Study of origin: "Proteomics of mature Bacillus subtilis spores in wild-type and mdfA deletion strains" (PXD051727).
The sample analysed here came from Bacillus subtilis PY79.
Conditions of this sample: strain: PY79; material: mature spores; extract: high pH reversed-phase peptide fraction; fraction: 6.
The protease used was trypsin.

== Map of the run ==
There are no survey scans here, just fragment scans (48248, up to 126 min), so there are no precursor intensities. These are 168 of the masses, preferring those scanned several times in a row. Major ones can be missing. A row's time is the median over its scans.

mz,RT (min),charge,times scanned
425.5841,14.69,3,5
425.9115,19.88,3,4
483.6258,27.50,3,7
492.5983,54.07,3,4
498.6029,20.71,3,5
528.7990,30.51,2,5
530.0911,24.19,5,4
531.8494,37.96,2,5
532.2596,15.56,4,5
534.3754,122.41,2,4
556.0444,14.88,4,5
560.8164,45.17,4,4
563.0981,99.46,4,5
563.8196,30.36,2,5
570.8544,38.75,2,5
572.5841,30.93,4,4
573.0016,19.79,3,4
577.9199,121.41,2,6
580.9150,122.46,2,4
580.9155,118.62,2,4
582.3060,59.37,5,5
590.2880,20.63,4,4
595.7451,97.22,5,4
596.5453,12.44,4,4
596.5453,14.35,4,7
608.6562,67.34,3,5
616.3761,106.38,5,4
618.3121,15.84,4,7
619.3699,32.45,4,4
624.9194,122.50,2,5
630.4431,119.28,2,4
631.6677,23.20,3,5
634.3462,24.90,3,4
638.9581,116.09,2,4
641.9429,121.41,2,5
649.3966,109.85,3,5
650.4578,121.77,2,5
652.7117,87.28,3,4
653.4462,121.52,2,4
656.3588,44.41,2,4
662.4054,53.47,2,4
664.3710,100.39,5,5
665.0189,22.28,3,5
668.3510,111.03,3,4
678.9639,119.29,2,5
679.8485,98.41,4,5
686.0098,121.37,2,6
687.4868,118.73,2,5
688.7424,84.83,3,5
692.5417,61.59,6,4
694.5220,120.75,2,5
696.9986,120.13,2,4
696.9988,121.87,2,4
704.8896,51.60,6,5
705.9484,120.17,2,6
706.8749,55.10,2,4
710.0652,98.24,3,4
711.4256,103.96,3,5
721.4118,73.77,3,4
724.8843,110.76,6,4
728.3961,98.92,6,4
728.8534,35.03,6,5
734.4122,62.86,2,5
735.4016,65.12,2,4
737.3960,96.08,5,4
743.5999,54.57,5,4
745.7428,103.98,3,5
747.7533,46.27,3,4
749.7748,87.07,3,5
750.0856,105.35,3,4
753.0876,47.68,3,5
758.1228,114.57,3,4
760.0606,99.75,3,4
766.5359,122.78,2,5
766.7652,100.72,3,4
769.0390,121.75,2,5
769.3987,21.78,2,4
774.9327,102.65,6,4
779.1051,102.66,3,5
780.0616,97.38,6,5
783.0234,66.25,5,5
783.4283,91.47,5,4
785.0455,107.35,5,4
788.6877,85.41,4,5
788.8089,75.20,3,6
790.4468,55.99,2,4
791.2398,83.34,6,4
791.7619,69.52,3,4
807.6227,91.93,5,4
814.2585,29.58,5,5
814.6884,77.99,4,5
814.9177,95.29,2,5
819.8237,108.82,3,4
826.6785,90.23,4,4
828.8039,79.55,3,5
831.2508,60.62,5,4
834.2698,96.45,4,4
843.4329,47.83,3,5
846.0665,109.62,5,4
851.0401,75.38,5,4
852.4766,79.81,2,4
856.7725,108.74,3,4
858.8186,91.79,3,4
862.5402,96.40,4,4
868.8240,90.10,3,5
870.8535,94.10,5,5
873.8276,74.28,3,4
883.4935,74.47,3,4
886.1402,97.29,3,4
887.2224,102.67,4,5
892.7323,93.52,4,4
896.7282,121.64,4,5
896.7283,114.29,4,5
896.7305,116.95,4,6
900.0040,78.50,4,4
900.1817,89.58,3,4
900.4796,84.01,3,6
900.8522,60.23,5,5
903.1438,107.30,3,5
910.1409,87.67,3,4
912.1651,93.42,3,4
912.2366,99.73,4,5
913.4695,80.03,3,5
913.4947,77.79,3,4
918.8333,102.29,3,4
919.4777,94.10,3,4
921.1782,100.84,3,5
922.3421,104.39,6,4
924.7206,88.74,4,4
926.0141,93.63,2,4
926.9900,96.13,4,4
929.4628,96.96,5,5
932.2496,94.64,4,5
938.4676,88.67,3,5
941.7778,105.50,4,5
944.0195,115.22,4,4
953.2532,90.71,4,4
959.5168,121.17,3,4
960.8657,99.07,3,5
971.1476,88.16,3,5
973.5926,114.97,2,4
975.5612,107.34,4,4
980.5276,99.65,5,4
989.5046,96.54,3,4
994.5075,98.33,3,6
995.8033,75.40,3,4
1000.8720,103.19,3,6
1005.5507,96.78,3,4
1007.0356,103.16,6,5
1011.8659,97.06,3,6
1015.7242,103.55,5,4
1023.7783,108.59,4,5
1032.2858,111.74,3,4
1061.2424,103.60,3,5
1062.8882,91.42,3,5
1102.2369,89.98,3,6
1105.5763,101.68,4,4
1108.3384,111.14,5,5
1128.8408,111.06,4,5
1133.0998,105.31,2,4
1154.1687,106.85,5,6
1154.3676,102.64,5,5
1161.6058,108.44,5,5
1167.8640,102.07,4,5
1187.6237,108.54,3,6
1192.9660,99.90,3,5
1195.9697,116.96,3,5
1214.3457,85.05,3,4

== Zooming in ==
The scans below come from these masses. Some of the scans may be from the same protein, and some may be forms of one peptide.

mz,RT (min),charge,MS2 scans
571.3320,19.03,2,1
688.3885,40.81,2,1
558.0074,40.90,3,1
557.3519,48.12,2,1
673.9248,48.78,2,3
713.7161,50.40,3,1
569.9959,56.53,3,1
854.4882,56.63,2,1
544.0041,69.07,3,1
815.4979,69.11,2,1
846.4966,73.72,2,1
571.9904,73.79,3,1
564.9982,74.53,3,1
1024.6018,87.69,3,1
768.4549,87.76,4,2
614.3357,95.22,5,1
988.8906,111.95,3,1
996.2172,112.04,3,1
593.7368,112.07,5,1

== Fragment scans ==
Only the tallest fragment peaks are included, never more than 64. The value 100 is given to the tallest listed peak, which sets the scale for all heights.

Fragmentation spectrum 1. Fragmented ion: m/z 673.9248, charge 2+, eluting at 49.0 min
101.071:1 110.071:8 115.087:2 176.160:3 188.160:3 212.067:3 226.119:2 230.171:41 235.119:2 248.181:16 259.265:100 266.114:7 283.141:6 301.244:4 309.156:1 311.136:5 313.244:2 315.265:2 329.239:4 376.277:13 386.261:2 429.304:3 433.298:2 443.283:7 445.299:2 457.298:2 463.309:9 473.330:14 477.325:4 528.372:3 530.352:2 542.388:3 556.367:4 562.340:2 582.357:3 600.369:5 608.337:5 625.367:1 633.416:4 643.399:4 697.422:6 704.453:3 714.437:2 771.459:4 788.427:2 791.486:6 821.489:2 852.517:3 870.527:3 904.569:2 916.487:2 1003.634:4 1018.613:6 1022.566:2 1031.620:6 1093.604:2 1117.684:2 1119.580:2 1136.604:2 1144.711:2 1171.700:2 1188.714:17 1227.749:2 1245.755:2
Peak labels: y1 +K[TMT6plex] 376.277; y2 +T 477.325; y4 +GV 633.416; y5 +A 704.453; y6 +S 791.486; y7 +I 904.569; y8 +N 1018.613; b1 +[TMT6plex]-V 329.239; b2 +N 443.283; b3 +I 556.367; b4 +S 643.399; b5 +A 714.437; b6 +G 771.459; b7 +V 870.527; b7-H2O 852.517; a1 301.244; a3 528.372; whole tag 230.171
What it could be:
- [TMT6plex]-VNISAGVTK[TMT6plex]	very strong
From: Alanine--tRNA ligase (alaS, O34526)

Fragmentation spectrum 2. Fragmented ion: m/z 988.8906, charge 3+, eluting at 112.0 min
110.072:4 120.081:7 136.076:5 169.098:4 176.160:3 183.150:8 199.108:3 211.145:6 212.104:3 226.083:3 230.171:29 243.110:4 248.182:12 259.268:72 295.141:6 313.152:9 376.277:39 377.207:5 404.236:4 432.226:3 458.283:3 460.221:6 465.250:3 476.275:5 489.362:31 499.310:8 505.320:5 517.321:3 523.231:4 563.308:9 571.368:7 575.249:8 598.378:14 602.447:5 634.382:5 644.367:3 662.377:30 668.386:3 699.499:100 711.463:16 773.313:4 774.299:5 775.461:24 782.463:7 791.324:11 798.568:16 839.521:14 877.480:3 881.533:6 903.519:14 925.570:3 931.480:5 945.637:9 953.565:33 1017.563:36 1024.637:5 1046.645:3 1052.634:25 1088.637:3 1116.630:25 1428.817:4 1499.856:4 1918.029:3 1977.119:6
Peak labels: y1 +K[TMT6plex] 376.277; y2 +I 489.362; y3 +I 602.447; y4 +P 699.499; y5 +V 798.568; y6 +F 945.637; b1 +[TMT6plex]-M[Oxidation] 377.207; b2 +V 476.275; b3 +S 563.308; b4 +V 662.377; b5 +I 775.461; b6 +Q 903.519; b7 +N 1017.563; b8 +V 1116.630; b3-CH4SO 499.310; b4-CH4SO 598.378; b4-H2O 644.367; b5-CH4SO 711.463; b6-CH4SO 839.521; b7-CH4SO 953.565; b8-CH4SO 1052.634; a4 634.382; a8 1088.637; internal PI-CO 183.150; internal PT 199.108; internal PI 211.145; internal QN 243.110; internal PTN-H2O 295.141; internal PTN 313.152; internal PTNF 460.221; internal PTNFD 575.249; Imm-F 120.081; whole tag 230.171
What it could be:
- [TMT6plex]-M[Oxidation]VSVIQNVPTNFDTDLFVPIIK[TMT6plex]	very strong
From: Alanine--tRNA ligase (alaS, O34526)

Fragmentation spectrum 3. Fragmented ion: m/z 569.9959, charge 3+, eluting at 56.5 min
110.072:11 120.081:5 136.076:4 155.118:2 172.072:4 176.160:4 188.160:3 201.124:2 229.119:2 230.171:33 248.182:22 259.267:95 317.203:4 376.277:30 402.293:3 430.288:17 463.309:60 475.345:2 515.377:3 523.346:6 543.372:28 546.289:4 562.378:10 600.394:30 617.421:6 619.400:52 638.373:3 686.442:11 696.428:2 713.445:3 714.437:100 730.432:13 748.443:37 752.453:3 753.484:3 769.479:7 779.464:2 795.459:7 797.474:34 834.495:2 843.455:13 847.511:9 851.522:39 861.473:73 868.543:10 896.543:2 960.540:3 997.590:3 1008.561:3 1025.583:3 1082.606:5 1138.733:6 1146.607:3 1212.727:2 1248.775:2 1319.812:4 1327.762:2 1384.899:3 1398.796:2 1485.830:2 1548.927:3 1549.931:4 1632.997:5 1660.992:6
Peak labels: y1 +K[TMT6plex] 376.277; y2 +S 463.309; y3 +V 562.378; y4 +G 619.400; y5 +E 748.443; y6 +V 847.511; b1 +[TMT6plex]-S 317.203; b2 +L 430.288; b3 +L 543.372; b4 +G 600.394; b5 +N 714.437; b6 +M[Oxidation] 861.473; b7 +V 960.540; b9 +EG 1146.607; y5-H2O 730.432; y8-NH3²⁺ 546.289; b5-H2O 696.428; b6-CH4SO 797.474; b6-H2O 843.455; b7-CH4SO 896.543; b8-CH4SO 1025.583; b9-CH4SO 1082.606; a2 402.293; a3 515.377; a5 686.442; internal GN 172.072; internal VE-CO 201.124; internal VE 229.119; whole tag 230.171
What it could be:
- [TMT6plex]-SLLGNM[Oxidation]VEGVSK[TMT6plex]	very strong
From: Large ribosomal subunit protein uL6 (rplF, P46898)

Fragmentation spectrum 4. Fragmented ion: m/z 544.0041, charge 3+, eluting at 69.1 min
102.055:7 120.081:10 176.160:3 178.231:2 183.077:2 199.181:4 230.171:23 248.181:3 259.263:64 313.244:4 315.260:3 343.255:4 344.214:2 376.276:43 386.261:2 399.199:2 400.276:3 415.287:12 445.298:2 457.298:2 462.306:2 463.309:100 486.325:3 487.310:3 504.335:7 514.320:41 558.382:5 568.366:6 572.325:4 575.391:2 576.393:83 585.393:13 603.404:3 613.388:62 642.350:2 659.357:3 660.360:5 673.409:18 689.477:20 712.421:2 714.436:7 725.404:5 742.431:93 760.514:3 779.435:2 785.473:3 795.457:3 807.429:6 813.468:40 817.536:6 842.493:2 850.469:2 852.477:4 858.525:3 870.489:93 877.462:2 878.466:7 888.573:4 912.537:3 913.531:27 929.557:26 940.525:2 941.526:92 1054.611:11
Peak labels: y1 +K[TMT6plex] 376.276; y2 +S 463.309; y3 +L 576.393; y4 +I 689.477; y5 +A 760.514; y6 +G 817.536; y7 +A 888.573; b1 +[TMT6plex]-L 343.255; b2 +G 400.276; b3 +N 514.320; b4 +V 613.388; b5 +E 742.431; b6 +A 813.468; b7 +G 870.489; b8 +A 941.526; b9 +I 1054.611; y2-H2O 445.298; y3-H2O 558.382; b5-NH3 725.404; b6-H2O 795.457; b7-H2O 852.477; a1 315.260; a3 486.325; a4 585.393; a5 714.436; a6 785.473; a7 842.493; a8 913.531; Imm-E 102.055; whole tag 230.171
What it could be:
- [TMT6plex]-LGNVEAGAILSK[TMT6plex]	very strong
From: Alanine--tRNA ligase (alaS, O34526)

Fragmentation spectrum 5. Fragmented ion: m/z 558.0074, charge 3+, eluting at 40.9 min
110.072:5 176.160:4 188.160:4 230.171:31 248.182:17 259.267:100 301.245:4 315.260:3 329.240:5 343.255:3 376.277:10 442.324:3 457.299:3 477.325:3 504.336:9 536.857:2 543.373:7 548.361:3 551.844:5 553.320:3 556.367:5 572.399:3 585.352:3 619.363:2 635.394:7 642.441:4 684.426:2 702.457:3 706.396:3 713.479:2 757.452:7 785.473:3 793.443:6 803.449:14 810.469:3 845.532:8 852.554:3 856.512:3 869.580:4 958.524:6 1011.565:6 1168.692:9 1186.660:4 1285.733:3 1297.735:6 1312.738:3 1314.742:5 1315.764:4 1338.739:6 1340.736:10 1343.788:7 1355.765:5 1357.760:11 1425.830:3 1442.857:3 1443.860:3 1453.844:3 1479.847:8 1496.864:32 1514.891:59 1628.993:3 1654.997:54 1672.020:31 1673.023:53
Peak labels: y1 +K[TMT6plex] 376.277; y2 +Q 504.336; y3 +D 619.363; y4 +S 706.396; y5 +P 803.449; y10 1343.788; b1 +[TMT6plex]-V 329.240; b2 +L 442.324; b3 +T 543.373; b4 +V 642.441; b5 +A 713.479; b6 +R 869.580; b9 +PSD 1168.692; b6-NH3 852.554; a1 301.245; prec 1672.020; whole tag 230.171; prec 13C 1673.023
What it could be:
- [TMT6plex]-VLTVARPSDQK[TMT6plex]	strong
From: Large ribosomal subunit protein uL6 (rplF, P46898)

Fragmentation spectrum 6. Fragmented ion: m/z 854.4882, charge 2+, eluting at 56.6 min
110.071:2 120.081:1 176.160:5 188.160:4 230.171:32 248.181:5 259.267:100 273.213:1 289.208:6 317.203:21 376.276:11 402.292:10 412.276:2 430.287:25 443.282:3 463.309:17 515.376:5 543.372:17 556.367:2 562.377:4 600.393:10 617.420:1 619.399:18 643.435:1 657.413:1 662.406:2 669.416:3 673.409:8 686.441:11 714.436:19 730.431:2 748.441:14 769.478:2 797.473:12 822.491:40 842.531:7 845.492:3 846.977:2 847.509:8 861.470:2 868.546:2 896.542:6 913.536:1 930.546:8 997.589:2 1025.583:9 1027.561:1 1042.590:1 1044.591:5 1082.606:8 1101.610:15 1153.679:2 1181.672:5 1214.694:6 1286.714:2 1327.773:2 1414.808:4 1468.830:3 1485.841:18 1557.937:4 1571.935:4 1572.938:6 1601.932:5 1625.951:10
Same neutral mass as scan 3, at another charge and at about the same time. Shared peaks include that scan's b5, b6, y1, y2, y3, y4, y5 and y6.
Peak labels: y1 +K[TMT6plex] 376.276; y2 +S 463.309; y3 +V 562.377; y4 +G 619.399; y5 +E 748.441; y6 +V 847.509; b1 +[TMT6plex]-S 317.203; b2 +L 430.287; b3 +L 543.372; b4 +G 600.393; b5 +N 714.436; b6 +M[Oxidation] 861.470; y5-H2O 730.431; y7-CH4SO 930.546; y8-CH4SO 1044.591; y9-CH4SO 1101.610; y10-CH4SO 1214.694; y11-CH4SO 1327.773; b2-H2O 412.276; b6-CH4SO 797.473; b7-CH4SO 896.542; b8-CH4SO 1025.583; b9-CH4SO 1082.606; b10-CH4SO 1181.672; a1 289.208; a2 402.292; a3 515.376; a5 686.441; prec-CH4SO²⁺ 822.491; prec-H2O²⁺ 845.492; whole tag 230.171
What it could be:
- [TMT6plex]-SLLGNM[Oxidation]VEGVSK[TMT6plex]	very strong
From: Large ribosomal subunit protein uL6 (rplF, P46898)
Probably co-isolated: [TMT6plex]-AAALTGAQAGFLTNDQHTNAK[TMT6plex], charge 3, m/z 853.46; its peaks: b3 443.282; b4 556.367; b5 657.413; y4 662.406; b8 913.536

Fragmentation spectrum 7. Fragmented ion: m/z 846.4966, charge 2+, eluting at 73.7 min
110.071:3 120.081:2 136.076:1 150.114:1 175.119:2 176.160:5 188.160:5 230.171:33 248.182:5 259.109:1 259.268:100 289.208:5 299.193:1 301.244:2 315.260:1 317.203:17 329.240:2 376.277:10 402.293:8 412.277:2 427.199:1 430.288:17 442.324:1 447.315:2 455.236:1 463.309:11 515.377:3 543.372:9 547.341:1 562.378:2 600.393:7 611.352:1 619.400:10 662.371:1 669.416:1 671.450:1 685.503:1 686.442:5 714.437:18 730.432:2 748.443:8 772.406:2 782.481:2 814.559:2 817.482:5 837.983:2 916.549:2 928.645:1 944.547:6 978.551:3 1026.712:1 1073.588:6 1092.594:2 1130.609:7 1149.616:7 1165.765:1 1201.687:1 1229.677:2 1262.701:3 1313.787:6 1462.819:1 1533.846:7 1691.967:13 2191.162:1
Against scan 6, this peptide measures about 15.98 Da lighter. The peaks in common include that scan's b3, b4, b5, y1, y2, y3, y4 and y5.
Peak labels: y1 +K[TMT6plex] 376.277; y2 +S 463.309; y3 +V 562.378; y4 +G 619.400; y5 +E 748.443; y7 +MV 978.551; y8 +N 1092.594; y9 +G 1149.616; y10 +L 1262.701; b1 +[TMT6plex]-S 317.203; b2 +L 430.288; b3 +L 543.372; b4 +G 600.393; b5 +N 714.437; b7 +MV 944.547; b8 +E 1073.588; b9 +G 1130.609; b10 +V 1229.677; y5-H2O 730.432; b2-H2O 412.277; a1 289.208; a2 402.293; a3 515.377; a5 686.442; a7 916.549; a10 1201.687; prec-NH3²⁺ 837.983; whole tag 230.171
What it could be:
- [TMT6plex]-SLLGNMVEGVSK[TMT6plex]	strong
From: Large ribosomal subunit protein uL6 (rplF, P46898)

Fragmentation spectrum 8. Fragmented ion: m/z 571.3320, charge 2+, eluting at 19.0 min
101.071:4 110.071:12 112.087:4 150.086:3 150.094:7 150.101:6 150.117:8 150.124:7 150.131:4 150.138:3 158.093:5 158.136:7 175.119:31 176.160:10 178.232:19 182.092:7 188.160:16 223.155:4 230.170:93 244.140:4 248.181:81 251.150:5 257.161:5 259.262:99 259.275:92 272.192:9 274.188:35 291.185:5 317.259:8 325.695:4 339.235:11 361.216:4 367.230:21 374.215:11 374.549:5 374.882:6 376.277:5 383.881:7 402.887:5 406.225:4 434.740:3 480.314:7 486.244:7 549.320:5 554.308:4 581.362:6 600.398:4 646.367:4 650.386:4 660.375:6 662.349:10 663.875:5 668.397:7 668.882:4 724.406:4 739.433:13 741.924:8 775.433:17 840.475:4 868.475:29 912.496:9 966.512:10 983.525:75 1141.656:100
Peak labels: y1 +R 175.119; y2 +V 274.188; y6 662.349; y7 +L 775.433; b1 +[TMT6plex]-H 367.230; b2 +L 480.314; b3 +T 581.362; b4 +S 668.397; b5 +A 739.433; b6 +E 868.475; b6²⁺ 434.740; y1-NH3 158.093; y2-NH3 257.161; b4-H2O 650.386; b4-H2O²⁺ 325.695; b5-H2O²⁺ 361.216; a1 339.235; a6 840.475; prec 1141.656; Imm-H 110.071; Imm-R-NH3 112.087; whole tag 230.170
What it could be:
- [TMT6plex]-HLTSAEVR	very strong
From: Alanine--tRNA ligase (alaS, O34526)

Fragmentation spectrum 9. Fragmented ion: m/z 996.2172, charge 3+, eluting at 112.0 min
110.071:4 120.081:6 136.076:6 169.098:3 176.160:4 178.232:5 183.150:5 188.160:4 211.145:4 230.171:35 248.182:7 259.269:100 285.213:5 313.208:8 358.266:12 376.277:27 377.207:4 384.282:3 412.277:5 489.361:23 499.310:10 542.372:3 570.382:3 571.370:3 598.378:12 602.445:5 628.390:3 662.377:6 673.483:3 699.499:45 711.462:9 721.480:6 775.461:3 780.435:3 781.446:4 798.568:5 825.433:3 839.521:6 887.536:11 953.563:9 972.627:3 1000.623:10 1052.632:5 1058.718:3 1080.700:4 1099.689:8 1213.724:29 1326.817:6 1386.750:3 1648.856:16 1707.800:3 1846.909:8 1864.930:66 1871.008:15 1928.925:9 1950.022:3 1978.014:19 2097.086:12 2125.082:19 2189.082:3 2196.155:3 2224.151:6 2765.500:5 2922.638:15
Compared with scan 2, this peptide measures about 21.98 Da heavier. Shared peaks include scan 2's b1, b4, b5, y1, y2, y3, y4 and y5.
Peak labels: y1 +K[TMT6plex] 376.277; y2 +I 489.361; y3 +I 602.445; y4 +P 699.499; y5 +V 798.568; y7 +LF 1058.718; y14 1871.008; b1 +[TMT6plex]-M[Oxidation] 377.207; b4 +VSV 662.377; b5 +I 775.461; b15 1928.925; b17 +LF 2189.082; y1-H2O 358.266; b2-CH4SO 412.277; b3-CH4SO 499.310; b4-CH4SO 598.378; b5-CH4SO 711.462; b6-CH4SO 839.521; b7-CH4SO 953.563; b8-CH4SO 1052.632; b15-CH4SO 1864.930; b16-CH4SO 1978.014; b17-CH4SO 2125.082; b18-CH4SO 2224.151; Imm-F 120.081; whole tag 230.171
What it could be:
- [TMT6plex]-M[Oxidation]VSVIQNVPTNFDTDLFVPIIK[TMT6plex] + a sodium ion in place of a proton (+21.982 Da) (site open)	strong
From: Alanine--tRNA ligase (alaS, O34526)

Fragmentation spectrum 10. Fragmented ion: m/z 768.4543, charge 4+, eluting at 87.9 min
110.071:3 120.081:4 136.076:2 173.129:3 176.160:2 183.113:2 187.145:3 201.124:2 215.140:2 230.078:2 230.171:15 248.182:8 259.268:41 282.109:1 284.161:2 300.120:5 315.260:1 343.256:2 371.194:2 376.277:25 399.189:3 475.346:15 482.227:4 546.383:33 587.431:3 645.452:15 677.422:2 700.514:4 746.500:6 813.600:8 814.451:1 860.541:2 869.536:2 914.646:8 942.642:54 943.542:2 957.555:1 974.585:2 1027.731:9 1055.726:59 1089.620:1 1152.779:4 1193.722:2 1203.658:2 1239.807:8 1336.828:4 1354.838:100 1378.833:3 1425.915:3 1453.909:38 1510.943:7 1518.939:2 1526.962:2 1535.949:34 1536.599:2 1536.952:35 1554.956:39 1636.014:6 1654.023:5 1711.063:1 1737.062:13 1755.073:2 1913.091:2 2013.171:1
Peak labels: y1 +K[TMT6plex] 376.277; y2 +V 475.346; y3 +A 546.383; y4 +V 645.452; y5 +T 746.500; y6 +N 860.541; y7 +N 974.585; y8 +D 1089.620; y9 +N 1203.658; b1 +[TMT6plex]-K[TMT6plex] 587.431; b2 +L 700.514; b3 +L 813.600; b4 +E 942.642; b5 +I 1055.726; b6 +P 1152.779; b7 +S 1239.807; b8 +D 1354.838; b9 +V 1453.909; b10 +T 1554.956; b11 +V 1654.023; b12 +T 1755.073; y7-NH3 957.555; b8-H2O 1336.828; b10-H2O 1536.952; b11-H2O 1636.014; b12-H2O 1737.062; a4 914.646; a5 1027.731; a9 1425.915; a10 1526.962; internal VT-CO 173.129; internal VT-H2O 183.113; internal TL-CO 187.145; internal VT 201.124; internal TL 215.140; internal ND 230.078; internal PSD-H2O 282.109; internal PSD 300.120; internal PSDV 399.189; whole tag 230.171
What it could be:
- [TMT6plex]-K[TMT6plex]LLEIPSDVTVTLNDNNTVAVK[TMT6plex]	very strong
From: Large ribosomal subunit protein uL6 (rplF, P46898)

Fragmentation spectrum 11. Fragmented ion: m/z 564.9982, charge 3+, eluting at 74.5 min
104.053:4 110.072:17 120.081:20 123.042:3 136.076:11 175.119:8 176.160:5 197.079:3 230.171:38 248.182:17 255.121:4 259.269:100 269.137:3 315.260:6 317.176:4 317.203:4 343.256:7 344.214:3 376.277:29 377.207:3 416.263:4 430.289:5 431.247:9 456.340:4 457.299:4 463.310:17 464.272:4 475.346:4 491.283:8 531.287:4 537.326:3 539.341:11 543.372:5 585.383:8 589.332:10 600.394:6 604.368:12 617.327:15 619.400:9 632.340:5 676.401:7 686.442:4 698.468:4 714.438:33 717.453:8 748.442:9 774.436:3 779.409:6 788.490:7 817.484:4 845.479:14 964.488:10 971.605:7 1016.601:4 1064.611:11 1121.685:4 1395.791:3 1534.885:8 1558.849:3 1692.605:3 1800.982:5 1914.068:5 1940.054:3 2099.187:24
Peak labels: y1 +K[TMT6plex] 376.277; y2 +S 463.310; y4 +GV 619.400; y5 +E 748.442; b1 +[TMT6plex]-S 317.203; b2 +L 430.289; b3 +L 543.372; b4 +G 600.394; b5 +N 714.438; b6 +M 845.479; a5 686.442; a6 817.484; Imm-M 104.053; whole tag 230.171
What it could be:
- [TMT6plex]-SLLGNMVEGVSK[TMT6plex] picked at isotope +1	very strong
From: Large ribosomal subunit protein uL6 (rplF, P46898)

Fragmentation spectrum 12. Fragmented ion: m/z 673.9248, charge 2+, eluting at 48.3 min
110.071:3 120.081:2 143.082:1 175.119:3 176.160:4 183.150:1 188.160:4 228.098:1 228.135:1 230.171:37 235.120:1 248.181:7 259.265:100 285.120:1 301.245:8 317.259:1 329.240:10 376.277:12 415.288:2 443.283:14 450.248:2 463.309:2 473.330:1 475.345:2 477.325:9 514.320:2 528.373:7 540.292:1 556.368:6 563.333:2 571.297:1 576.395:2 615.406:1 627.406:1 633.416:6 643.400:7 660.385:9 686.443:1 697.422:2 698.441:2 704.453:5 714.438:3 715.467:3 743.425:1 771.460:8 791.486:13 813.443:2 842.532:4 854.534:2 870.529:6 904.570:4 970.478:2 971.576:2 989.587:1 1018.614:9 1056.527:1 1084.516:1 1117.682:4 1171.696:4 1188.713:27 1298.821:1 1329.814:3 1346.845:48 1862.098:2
Same precursor as scan 1. The peaks in common include that scan's b7, y1, y2, y4, y5, y6, y7 and y8.
Peak labels: y1 +K[TMT6plex] 376.277; y2 +T 477.325; y3 +V 576.395; y4 +G 633.416; y5 +A 704.453; y6 +S 791.486; y7 +I 904.570; y8 +N 1018.614; b1 +[TMT6plex]-V 329.240; b2 +N 443.283; b3 +I 556.368; b4 +S 643.400; b5 +A 714.438; b6 +G 771.460; b7 +V 870.529; b8 +T 971.576; y4-H2O 615.406; y5-H2O 686.443; a1 301.245; a2 415.288; a3 528.373; a7 842.532; prec 1346.845; internal AGV 228.135; whole tag 230.171
What it could be:
- [TMT6plex]-VNISAGVTK[TMT6plex]	very strong
From: Alanine--tRNA ligase (alaS, O34526)

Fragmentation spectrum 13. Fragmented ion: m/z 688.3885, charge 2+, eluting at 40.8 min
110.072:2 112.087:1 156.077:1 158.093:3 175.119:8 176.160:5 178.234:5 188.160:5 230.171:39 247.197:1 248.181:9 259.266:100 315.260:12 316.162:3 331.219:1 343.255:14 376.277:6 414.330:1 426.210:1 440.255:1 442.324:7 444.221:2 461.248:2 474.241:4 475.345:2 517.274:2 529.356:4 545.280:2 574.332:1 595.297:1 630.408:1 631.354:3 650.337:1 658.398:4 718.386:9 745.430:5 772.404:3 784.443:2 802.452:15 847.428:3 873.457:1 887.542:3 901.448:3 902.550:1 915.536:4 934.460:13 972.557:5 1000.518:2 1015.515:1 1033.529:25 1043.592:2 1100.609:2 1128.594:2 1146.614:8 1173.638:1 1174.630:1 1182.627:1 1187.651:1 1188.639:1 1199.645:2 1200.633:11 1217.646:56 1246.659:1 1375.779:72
Peak labels: y1 +R 175.119; y5 461.248; y6 +I 574.332; y7 +G 631.354; y8 +S 718.386; y9 +E 847.428; y10 +S 934.460; y11 +V 1033.529; y11²⁺ 517.274; b1 +[TMT6plex]-I 343.255; b2 +V 442.324; b3 +S 529.356; b4 +E 658.398; b5 +S 745.430; b6 +G 802.452; b7 +I 915.536; b8 +G 972.557; b9 +A 1043.592; b10 +G 1100.609; y1-NH3 158.093; y3-NH3 316.162; y5-NH3 444.221; y11-H2O 1015.515; b6-H2O 784.443; a1 315.260; a2 414.330; a4 630.408; a7 887.542; prec 1375.779; Imm-R-NH3 112.087; whole tag 230.171
What it could be:
- [TMT6plex]-IVSESGIGAGTR	very strong
From: Alanine--tRNA ligase (alaS, O34526)

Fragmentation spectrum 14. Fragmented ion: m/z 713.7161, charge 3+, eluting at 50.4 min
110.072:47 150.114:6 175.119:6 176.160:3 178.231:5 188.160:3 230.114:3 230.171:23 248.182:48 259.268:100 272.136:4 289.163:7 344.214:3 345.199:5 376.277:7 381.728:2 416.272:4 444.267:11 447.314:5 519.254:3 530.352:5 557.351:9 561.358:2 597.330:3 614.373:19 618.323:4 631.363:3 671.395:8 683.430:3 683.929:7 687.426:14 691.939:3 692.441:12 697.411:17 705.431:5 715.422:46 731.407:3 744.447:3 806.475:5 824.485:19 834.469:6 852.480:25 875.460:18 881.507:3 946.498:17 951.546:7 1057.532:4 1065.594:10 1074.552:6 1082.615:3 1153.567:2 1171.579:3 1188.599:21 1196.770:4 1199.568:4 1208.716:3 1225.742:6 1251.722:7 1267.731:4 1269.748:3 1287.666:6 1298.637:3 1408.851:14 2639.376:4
Peak labels: y1 +R 175.119; y2 +N 289.163; y4 +TE 519.254; y5 +V 618.323; y6 +L 731.407; y8 +GS 875.460; y9 +A 946.498; y10 +Q 1074.552; y11 +N 1188.599; y12 +V 1287.666; b1 +[TMT6plex]-D 345.199; b2 +V 444.267; b3 +L 557.351; b4 +G 614.373; b5 +T 715.422; b6 +H 852.480; b7 +V 951.546; b8 +N 1065.594; b9²⁺ +Q 597.330; y2-NH3 272.136; y10-NH3 1057.532; y11-NH3 1171.579; b5-H2O 697.411; b6-H2O 834.469; a2 416.272; a5 687.426; a6 824.485; Imm-H 110.072; whole tag 230.171
What it could be:
- [TMT6plex]-DVLGTHVNQAGSLVTENR	very strong
From: Alanine--tRNA ligase (alaS, O34526)

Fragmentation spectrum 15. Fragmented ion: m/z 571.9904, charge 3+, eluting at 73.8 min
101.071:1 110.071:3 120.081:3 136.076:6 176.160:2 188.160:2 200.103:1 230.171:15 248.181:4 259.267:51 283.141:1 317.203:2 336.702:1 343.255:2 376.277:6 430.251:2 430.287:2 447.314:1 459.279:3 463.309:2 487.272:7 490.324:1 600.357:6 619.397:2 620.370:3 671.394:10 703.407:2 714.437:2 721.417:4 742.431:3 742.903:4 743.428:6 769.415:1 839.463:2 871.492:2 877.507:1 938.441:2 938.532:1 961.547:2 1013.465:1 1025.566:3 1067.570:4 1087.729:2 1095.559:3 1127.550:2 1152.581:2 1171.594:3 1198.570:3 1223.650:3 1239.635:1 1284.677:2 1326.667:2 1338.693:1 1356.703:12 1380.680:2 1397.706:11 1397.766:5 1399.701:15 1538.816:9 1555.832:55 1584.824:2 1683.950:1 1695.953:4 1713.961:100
Peak labels: y1 +K[TMT6plex] 376.277; y2 +S 463.309; y4 +GV 619.397; y9 1171.594; y10 +L 1284.677; y11 +L 1397.766; b1 +[TMT6plex]-S 317.203; b2 +L 430.287; b5 +LGN 714.437; b8 +MVE[Cation:Na] 1095.559; b9 +G 1152.581; b11 +VS 1338.693; a8 1067.570; prec 1713.961; whole tag 230.171
What it could be:
- [TMT6plex]-SLLGNMVEGVSK[TMT6plex] and a sodium ion in place of a proton (+21.982 Da), position not fixed by the fragments	weak
From: Large ribosomal subunit protein uL6 (rplF, P46898), if the peptide is right

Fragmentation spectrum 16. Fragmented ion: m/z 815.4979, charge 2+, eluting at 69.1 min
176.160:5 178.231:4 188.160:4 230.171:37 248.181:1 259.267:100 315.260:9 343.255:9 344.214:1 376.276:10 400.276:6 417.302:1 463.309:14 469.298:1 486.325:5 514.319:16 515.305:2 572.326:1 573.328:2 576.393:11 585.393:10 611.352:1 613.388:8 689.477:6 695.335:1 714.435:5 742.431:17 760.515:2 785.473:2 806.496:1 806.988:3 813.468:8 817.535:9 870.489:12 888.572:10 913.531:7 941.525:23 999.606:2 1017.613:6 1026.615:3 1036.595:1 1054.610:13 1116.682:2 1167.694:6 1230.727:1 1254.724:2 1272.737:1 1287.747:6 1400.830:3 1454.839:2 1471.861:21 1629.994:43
Same neutral mass as scan 4, at another charge and at about the same time. Recurring here: that scan's b9, y1, y2, y3, y4, y5, y6 and y7.
Peak labels: y1 +K[TMT6plex] 376.276; y2 +S 463.309; y3 +L 576.393; y4 +I 689.477; y5 +A 760.515; y6 +G 817.535; y7 +A 888.572; y8 +E 1017.613; y9 +V 1116.682; y10 +N 1230.727; y11 +G 1287.747; b1 +[TMT6plex]-L 343.255; b2 +G 400.276; b3 +N 514.319; b4 +V 613.388; b5 +E 742.431; b6 +A 813.468; b7 +G 870.489; b8 +A 941.525; b9 +I 1054.610; b10 +L 1167.694; b11 +S 1254.724; y8-H2O 999.606; b9-H2O 1036.595; a1 315.260; a3 486.325; a4 585.393; a5 714.435; a6 785.473; a8 913.531; a9 1026.615; prec-H2O²⁺ 806.496; prec-NH3²⁺ 806.988; prec 1629.994; whole tag 230.171
What it could be:
- [TMT6plex]-LGNVEAGAILSK[TMT6plex]	very strong
From: Alanine--tRNA ligase (alaS, O34526)

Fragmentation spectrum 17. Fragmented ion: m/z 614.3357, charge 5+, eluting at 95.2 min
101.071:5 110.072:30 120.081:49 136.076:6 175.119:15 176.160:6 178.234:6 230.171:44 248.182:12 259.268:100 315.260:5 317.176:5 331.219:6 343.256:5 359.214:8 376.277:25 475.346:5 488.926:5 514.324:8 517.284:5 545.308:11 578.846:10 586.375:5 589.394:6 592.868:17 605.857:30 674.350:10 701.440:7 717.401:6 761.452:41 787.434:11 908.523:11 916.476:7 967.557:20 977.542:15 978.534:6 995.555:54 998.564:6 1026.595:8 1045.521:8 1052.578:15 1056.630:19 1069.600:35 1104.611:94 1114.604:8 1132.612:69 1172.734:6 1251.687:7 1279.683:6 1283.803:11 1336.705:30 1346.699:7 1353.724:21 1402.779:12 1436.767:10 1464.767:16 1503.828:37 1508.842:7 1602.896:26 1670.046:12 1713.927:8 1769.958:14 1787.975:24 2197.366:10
Peak labels: y1 +R 175.119; y4 +QIE 545.308; y5 +E 674.350; y6 +L 787.434; y7 +E 916.476; y8 +E 1045.521; y9 +K[TMT6plex] 1402.779; y10 +T 1503.828; y11 +V 1602.896; y13 +GQ 1787.975; b1 +[TMT6plex]-L 343.256; b4 +RFD 761.452; b5 +F 908.523; b6 +S 995.555; b7 +H 1132.612; b8 +F 1279.683; b9 +G 1336.705; b10 +Q 1464.767; b10³⁺ 488.926; y12-NH3 1713.927; y13-H2O 1769.958; b6-H2O 977.542; b6-NH3 978.534; b7-H2O 1114.604; a1 315.260; a6 967.557; a8 1251.687; a10 1436.767; internal TK[TMT6plex]EE 717.401; Imm-Q 101.071; Imm-H 110.072; Imm-F 120.081; whole tag 230.171
What it could be:
- [TMT6plex]-LRFDFSHFGQVTK[TMT6plex]EELEQIER picked at isotope +1	very strong
From: Alanine--tRNA ligase (alaS, O34526)

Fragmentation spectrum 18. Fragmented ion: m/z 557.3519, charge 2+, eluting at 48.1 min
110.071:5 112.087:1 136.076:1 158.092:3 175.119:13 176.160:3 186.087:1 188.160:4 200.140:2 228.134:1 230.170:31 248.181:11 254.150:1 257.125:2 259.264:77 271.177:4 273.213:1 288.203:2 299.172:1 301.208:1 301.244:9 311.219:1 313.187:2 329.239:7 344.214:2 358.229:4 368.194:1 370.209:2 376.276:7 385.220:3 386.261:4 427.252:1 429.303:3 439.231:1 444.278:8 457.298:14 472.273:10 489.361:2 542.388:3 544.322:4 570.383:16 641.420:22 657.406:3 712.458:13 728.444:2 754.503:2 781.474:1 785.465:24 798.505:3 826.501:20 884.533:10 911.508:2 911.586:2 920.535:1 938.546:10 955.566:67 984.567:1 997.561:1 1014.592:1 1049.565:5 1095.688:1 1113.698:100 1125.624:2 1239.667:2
Peak labels: y1 +R 175.119; y2 +I 288.203; y5 +AAN 544.322; y6 +I 657.406; y7 +A 728.444; y8 +G 785.465; b1 +[TMT6plex]-V 329.239; b2 +G 386.261; b3 +A 457.298; b4 +I 570.383; b5 +A 641.420; b6 +A 712.458; b7 +N 826.501; y1-NH3 158.092; y2-NH3 271.177; y3-NH3 385.220; a1 301.244; a3 429.303; a4 542.388; a7 798.505; prec 1113.698; internal AAN 257.125; internal ANI 299.172; internal GAIA 313.187; internal IAAN 370.209; Imm-R-NH3 112.087; whole tag 230.170
What it could be:
- [TMT6plex]-VGAIAANIR	very strong
From: Large ribosomal subunit protein uL6 (rplF, P46898)

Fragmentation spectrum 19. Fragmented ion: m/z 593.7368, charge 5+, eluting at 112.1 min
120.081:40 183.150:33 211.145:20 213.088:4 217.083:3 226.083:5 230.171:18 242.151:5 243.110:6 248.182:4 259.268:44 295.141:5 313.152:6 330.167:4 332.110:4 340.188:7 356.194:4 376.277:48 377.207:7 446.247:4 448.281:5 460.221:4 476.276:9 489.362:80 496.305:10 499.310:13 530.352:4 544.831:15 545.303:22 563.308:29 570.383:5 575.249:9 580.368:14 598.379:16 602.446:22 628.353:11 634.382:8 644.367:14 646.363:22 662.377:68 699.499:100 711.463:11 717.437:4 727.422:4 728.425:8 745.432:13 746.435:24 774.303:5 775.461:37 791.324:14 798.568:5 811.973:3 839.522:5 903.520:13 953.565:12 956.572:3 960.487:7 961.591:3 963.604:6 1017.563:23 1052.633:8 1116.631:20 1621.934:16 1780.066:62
Same neutral mass as scan 2, in a different charge state and at about the same time. The peaks in common include that scan's b6, b7, b8, y1, y2, y3, y4 and y5.
Peak labels: y1 +K[TMT6plex] 376.277; y2 +I 489.362; y3 +I 602.446; y4 +P 699.499; y5 +V 798.568; b1 +[TMT6plex]-M[Oxidation] 377.207; b2 +V 476.276; b3 +S 563.308; b4 +V 662.377; b5 +I 775.461; b6 +Q 903.520; b7 +N 1017.563; b8 +V 1116.631; b3-CH4SO 499.310; b3-H2O 545.303; b4-CH4SO 598.379; b4-H2O 644.367; b5-CH4SO 711.463; b6-CH4SO 839.522; b7-CH4SO 953.565; b8-CH4SO 1052.633; a2 448.281; a4 634.382; internal PI-CO 183.150; internal PI 211.145; internal DT 217.083; internal IQ 242.151; internal QN 243.110; internal PTN-H2O 295.141; internal PTN 313.152; internal TDL 330.167; internal DTD 332.110; internal IQN 356.194; internal PTNF 460.221; internal PTNFD 575.249; Imm-F 120.081; whole tag 230.171
What it could be:
- [TMT6plex]-M[Oxidation]VSVIQNVPTNFDTDLFVPIIK[TMT6plex]	very strong
From: Alanine--tRNA ligase (alaS, O34526)

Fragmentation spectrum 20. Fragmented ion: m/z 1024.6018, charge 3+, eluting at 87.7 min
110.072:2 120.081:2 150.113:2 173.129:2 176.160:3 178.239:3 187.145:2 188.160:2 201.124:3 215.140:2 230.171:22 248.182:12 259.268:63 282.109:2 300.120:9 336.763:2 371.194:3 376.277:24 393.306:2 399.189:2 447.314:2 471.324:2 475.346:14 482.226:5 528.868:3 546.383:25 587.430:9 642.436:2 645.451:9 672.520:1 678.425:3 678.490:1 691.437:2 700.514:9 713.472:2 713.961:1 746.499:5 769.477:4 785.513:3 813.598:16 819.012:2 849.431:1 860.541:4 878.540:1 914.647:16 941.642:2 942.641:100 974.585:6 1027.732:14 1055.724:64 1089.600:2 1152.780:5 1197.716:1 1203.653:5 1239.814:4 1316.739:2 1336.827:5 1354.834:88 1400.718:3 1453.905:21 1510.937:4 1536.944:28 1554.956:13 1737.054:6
Peak labels: y1 +K[TMT6plex] 376.277; y2 +V 475.346; y3 +A 546.383; y4 +V 645.451; y5 +T 746.499; y6 +N 860.541; y7 +N 974.585; y9 +ND 1203.653; y10 +L 1316.739; b1 +[TMT6plex]-K[TMT6plex] 587.430; b2 +L 700.514; b3 +L 813.598; b4 +E 942.641; b5 +I 1055.724; b6 +P 1152.780; b7 +S 1239.814; b8 +D 1354.834; b9 +V 1453.905; b10 +T 1554.956; b8-H2O 1336.827; b10-H2O 1536.944; b12-H2O 1737.054; a2 672.520; a4 914.647; a5 1027.732; internal VT-CO 173.129; internal TL-CO 187.145; internal VT 201.124; internal TL 215.140; internal PSD-H2O 282.109; internal PSD 300.120; internal PSDV 399.189; whole tag 230.171
What it could be:
- [TMT6plex]-K[TMT6plex]LLEIPSDVTVTLNDNNTVAVK[TMT6plex] picked at isotope +1	very strong
From: Large ribosomal subunit protein uL6 (rplF, P46898)

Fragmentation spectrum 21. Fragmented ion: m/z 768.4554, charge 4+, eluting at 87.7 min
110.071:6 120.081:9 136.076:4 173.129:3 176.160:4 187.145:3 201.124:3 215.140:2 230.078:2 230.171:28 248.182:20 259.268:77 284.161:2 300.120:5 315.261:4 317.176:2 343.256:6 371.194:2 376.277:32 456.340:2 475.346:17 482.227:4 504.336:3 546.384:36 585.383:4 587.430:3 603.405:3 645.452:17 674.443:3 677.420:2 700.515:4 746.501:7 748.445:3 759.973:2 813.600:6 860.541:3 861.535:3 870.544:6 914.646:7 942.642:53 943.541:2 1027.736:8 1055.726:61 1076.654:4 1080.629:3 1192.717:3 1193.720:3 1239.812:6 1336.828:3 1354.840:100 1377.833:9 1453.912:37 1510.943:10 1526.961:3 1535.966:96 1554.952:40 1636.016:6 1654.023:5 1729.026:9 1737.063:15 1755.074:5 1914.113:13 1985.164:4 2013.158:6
The same precursor as scan 10 and at about the same time. The peaks in common include scan 10's b11, b12, y1, y2, y3, y4, y5 and y6.
Peak labels: y1 +K[TMT6plex] 376.277; y2 +V 475.346; y3 +A 546.384; y4 +V 645.452; y5 +T 746.501; y6 +N 860.541; b1 +[TMT6plex]-K[TMT6plex] 587.430; b2 +L 700.515; b3 +L 813.600; b4 +E 942.642; b5 +I 1055.726; b7 +PS 1239.812; b8 +D 1354.840; b9 +V 1453.912; b10 +T 1554.952; b11 +V 1654.023; b12 +T 1755.074; b8-H2O 1336.828; b11-H2O 1636.016; b12-H2O 1737.063; a4 914.646; a5 1027.736; a10 1526.961; internal VT-CO 173.129; internal TL-CO 187.145; internal VT 201.124; internal TL 215.140; internal ND 230.078; internal PSD 300.120; whole tag 230.171
What it could be:
- [TMT6plex]-K[TMT6plex]LLEIPSDVTVTLNDNNTVAVK[TMT6plex]	very strong
From: Large ribosomal subunit protein uL6 (rplF, P46898)

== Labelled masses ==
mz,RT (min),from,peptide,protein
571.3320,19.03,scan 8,[TMT6plex]-HLTSAEVR,alaS
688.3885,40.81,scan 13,[TMT6plex]-IVSESGIGAGTR,alaS
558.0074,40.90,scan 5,[TMT6plex]-VLTVARPSDQK[TMT6plex],rplF
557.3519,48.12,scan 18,[TMT6plex]-VGAIAANIR,rplF
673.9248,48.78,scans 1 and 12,[TMT6plex]-VNISAGVTK[TMT6plex],alaS
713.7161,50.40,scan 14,[TMT6plex]-DVLGTHVNQAGSLVTENR,alaS
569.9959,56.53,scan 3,[TMT6plex]-SLLGNM[Oxidation]VEGVSK[TMT6plex],rplF
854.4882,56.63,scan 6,[TMT6plex]-SLLGNM[Oxidation]VEGVSK[TMT6plex],rplF
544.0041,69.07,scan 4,[TMT6plex]-LGNVEAGAILSK[TMT6plex],alaS
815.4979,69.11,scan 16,[TMT6plex]-LGNVEAGAILSK[TMT6plex],alaS
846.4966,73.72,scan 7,[TMT6plex]-SLLGNMVEGVSK[TMT6plex],rplF
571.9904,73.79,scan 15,[TMT6plex]-SLLGNMVEGVSK[TMT6plex] with a sodium ion in place of a proton (+21.982 Da) (unlocalised) (only a guess),"rplF, if the peptide is right"
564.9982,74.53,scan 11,[TMT6plex]-SLLGNMVEGVSK[TMT6plex] picked at isotope +1,rplF
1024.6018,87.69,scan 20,[TMT6plex]-K[TMT6plex]LLEIPSDVTVTLNDNNTVAVK[TMT6plex] picked at isotope +1,rplF
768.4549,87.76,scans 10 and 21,[TMT6plex]-K[TMT6plex]LLEIPSDVTVTLNDNNTVAVK[TMT6plex],rplF
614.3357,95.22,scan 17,[TMT6plex]-LRFDFSHFGQVTK[TMT6plex]EELEQIER picked at isotope +1,alaS
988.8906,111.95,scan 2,[TMT6plex]-M[Oxidation]VSVIQNVPTNFDTDLFVPIIK[TMT6plex],alaS
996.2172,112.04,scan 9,[TMT6plex]-M[Oxidation]VSVIQNVPTNFDTDLFVPIIK[TMT6plex] with a sodium ion in place of a proton (+21.982 Da) (unlocalised),alaS
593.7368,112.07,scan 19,[TMT6plex]-M[Oxidation]VSVIQNVPTNFDTDLFVPIIK[TMT6plex],alaS

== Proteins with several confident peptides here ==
- Scans 1, 2, 4, 8, 9, 12, 13, 14, 16, 17 and 19: 7 peptides of Alanine--tRNA ligase (alaS, O34526). These scans cover residues 3-10, 234-255, 578-616, 684-695, 755-766 and 814-822 of its 878 residues.
- Scans 3, 5, 6, 7, 10, 11, 18, 20 and 21: 4 peptides of Large ribosomal subunit protein uL6 (rplF, P46898). These scans cover residues 7-28, 50-60, 71-82 and 142-150 of its 179 residues. Scan 15 may belong here too.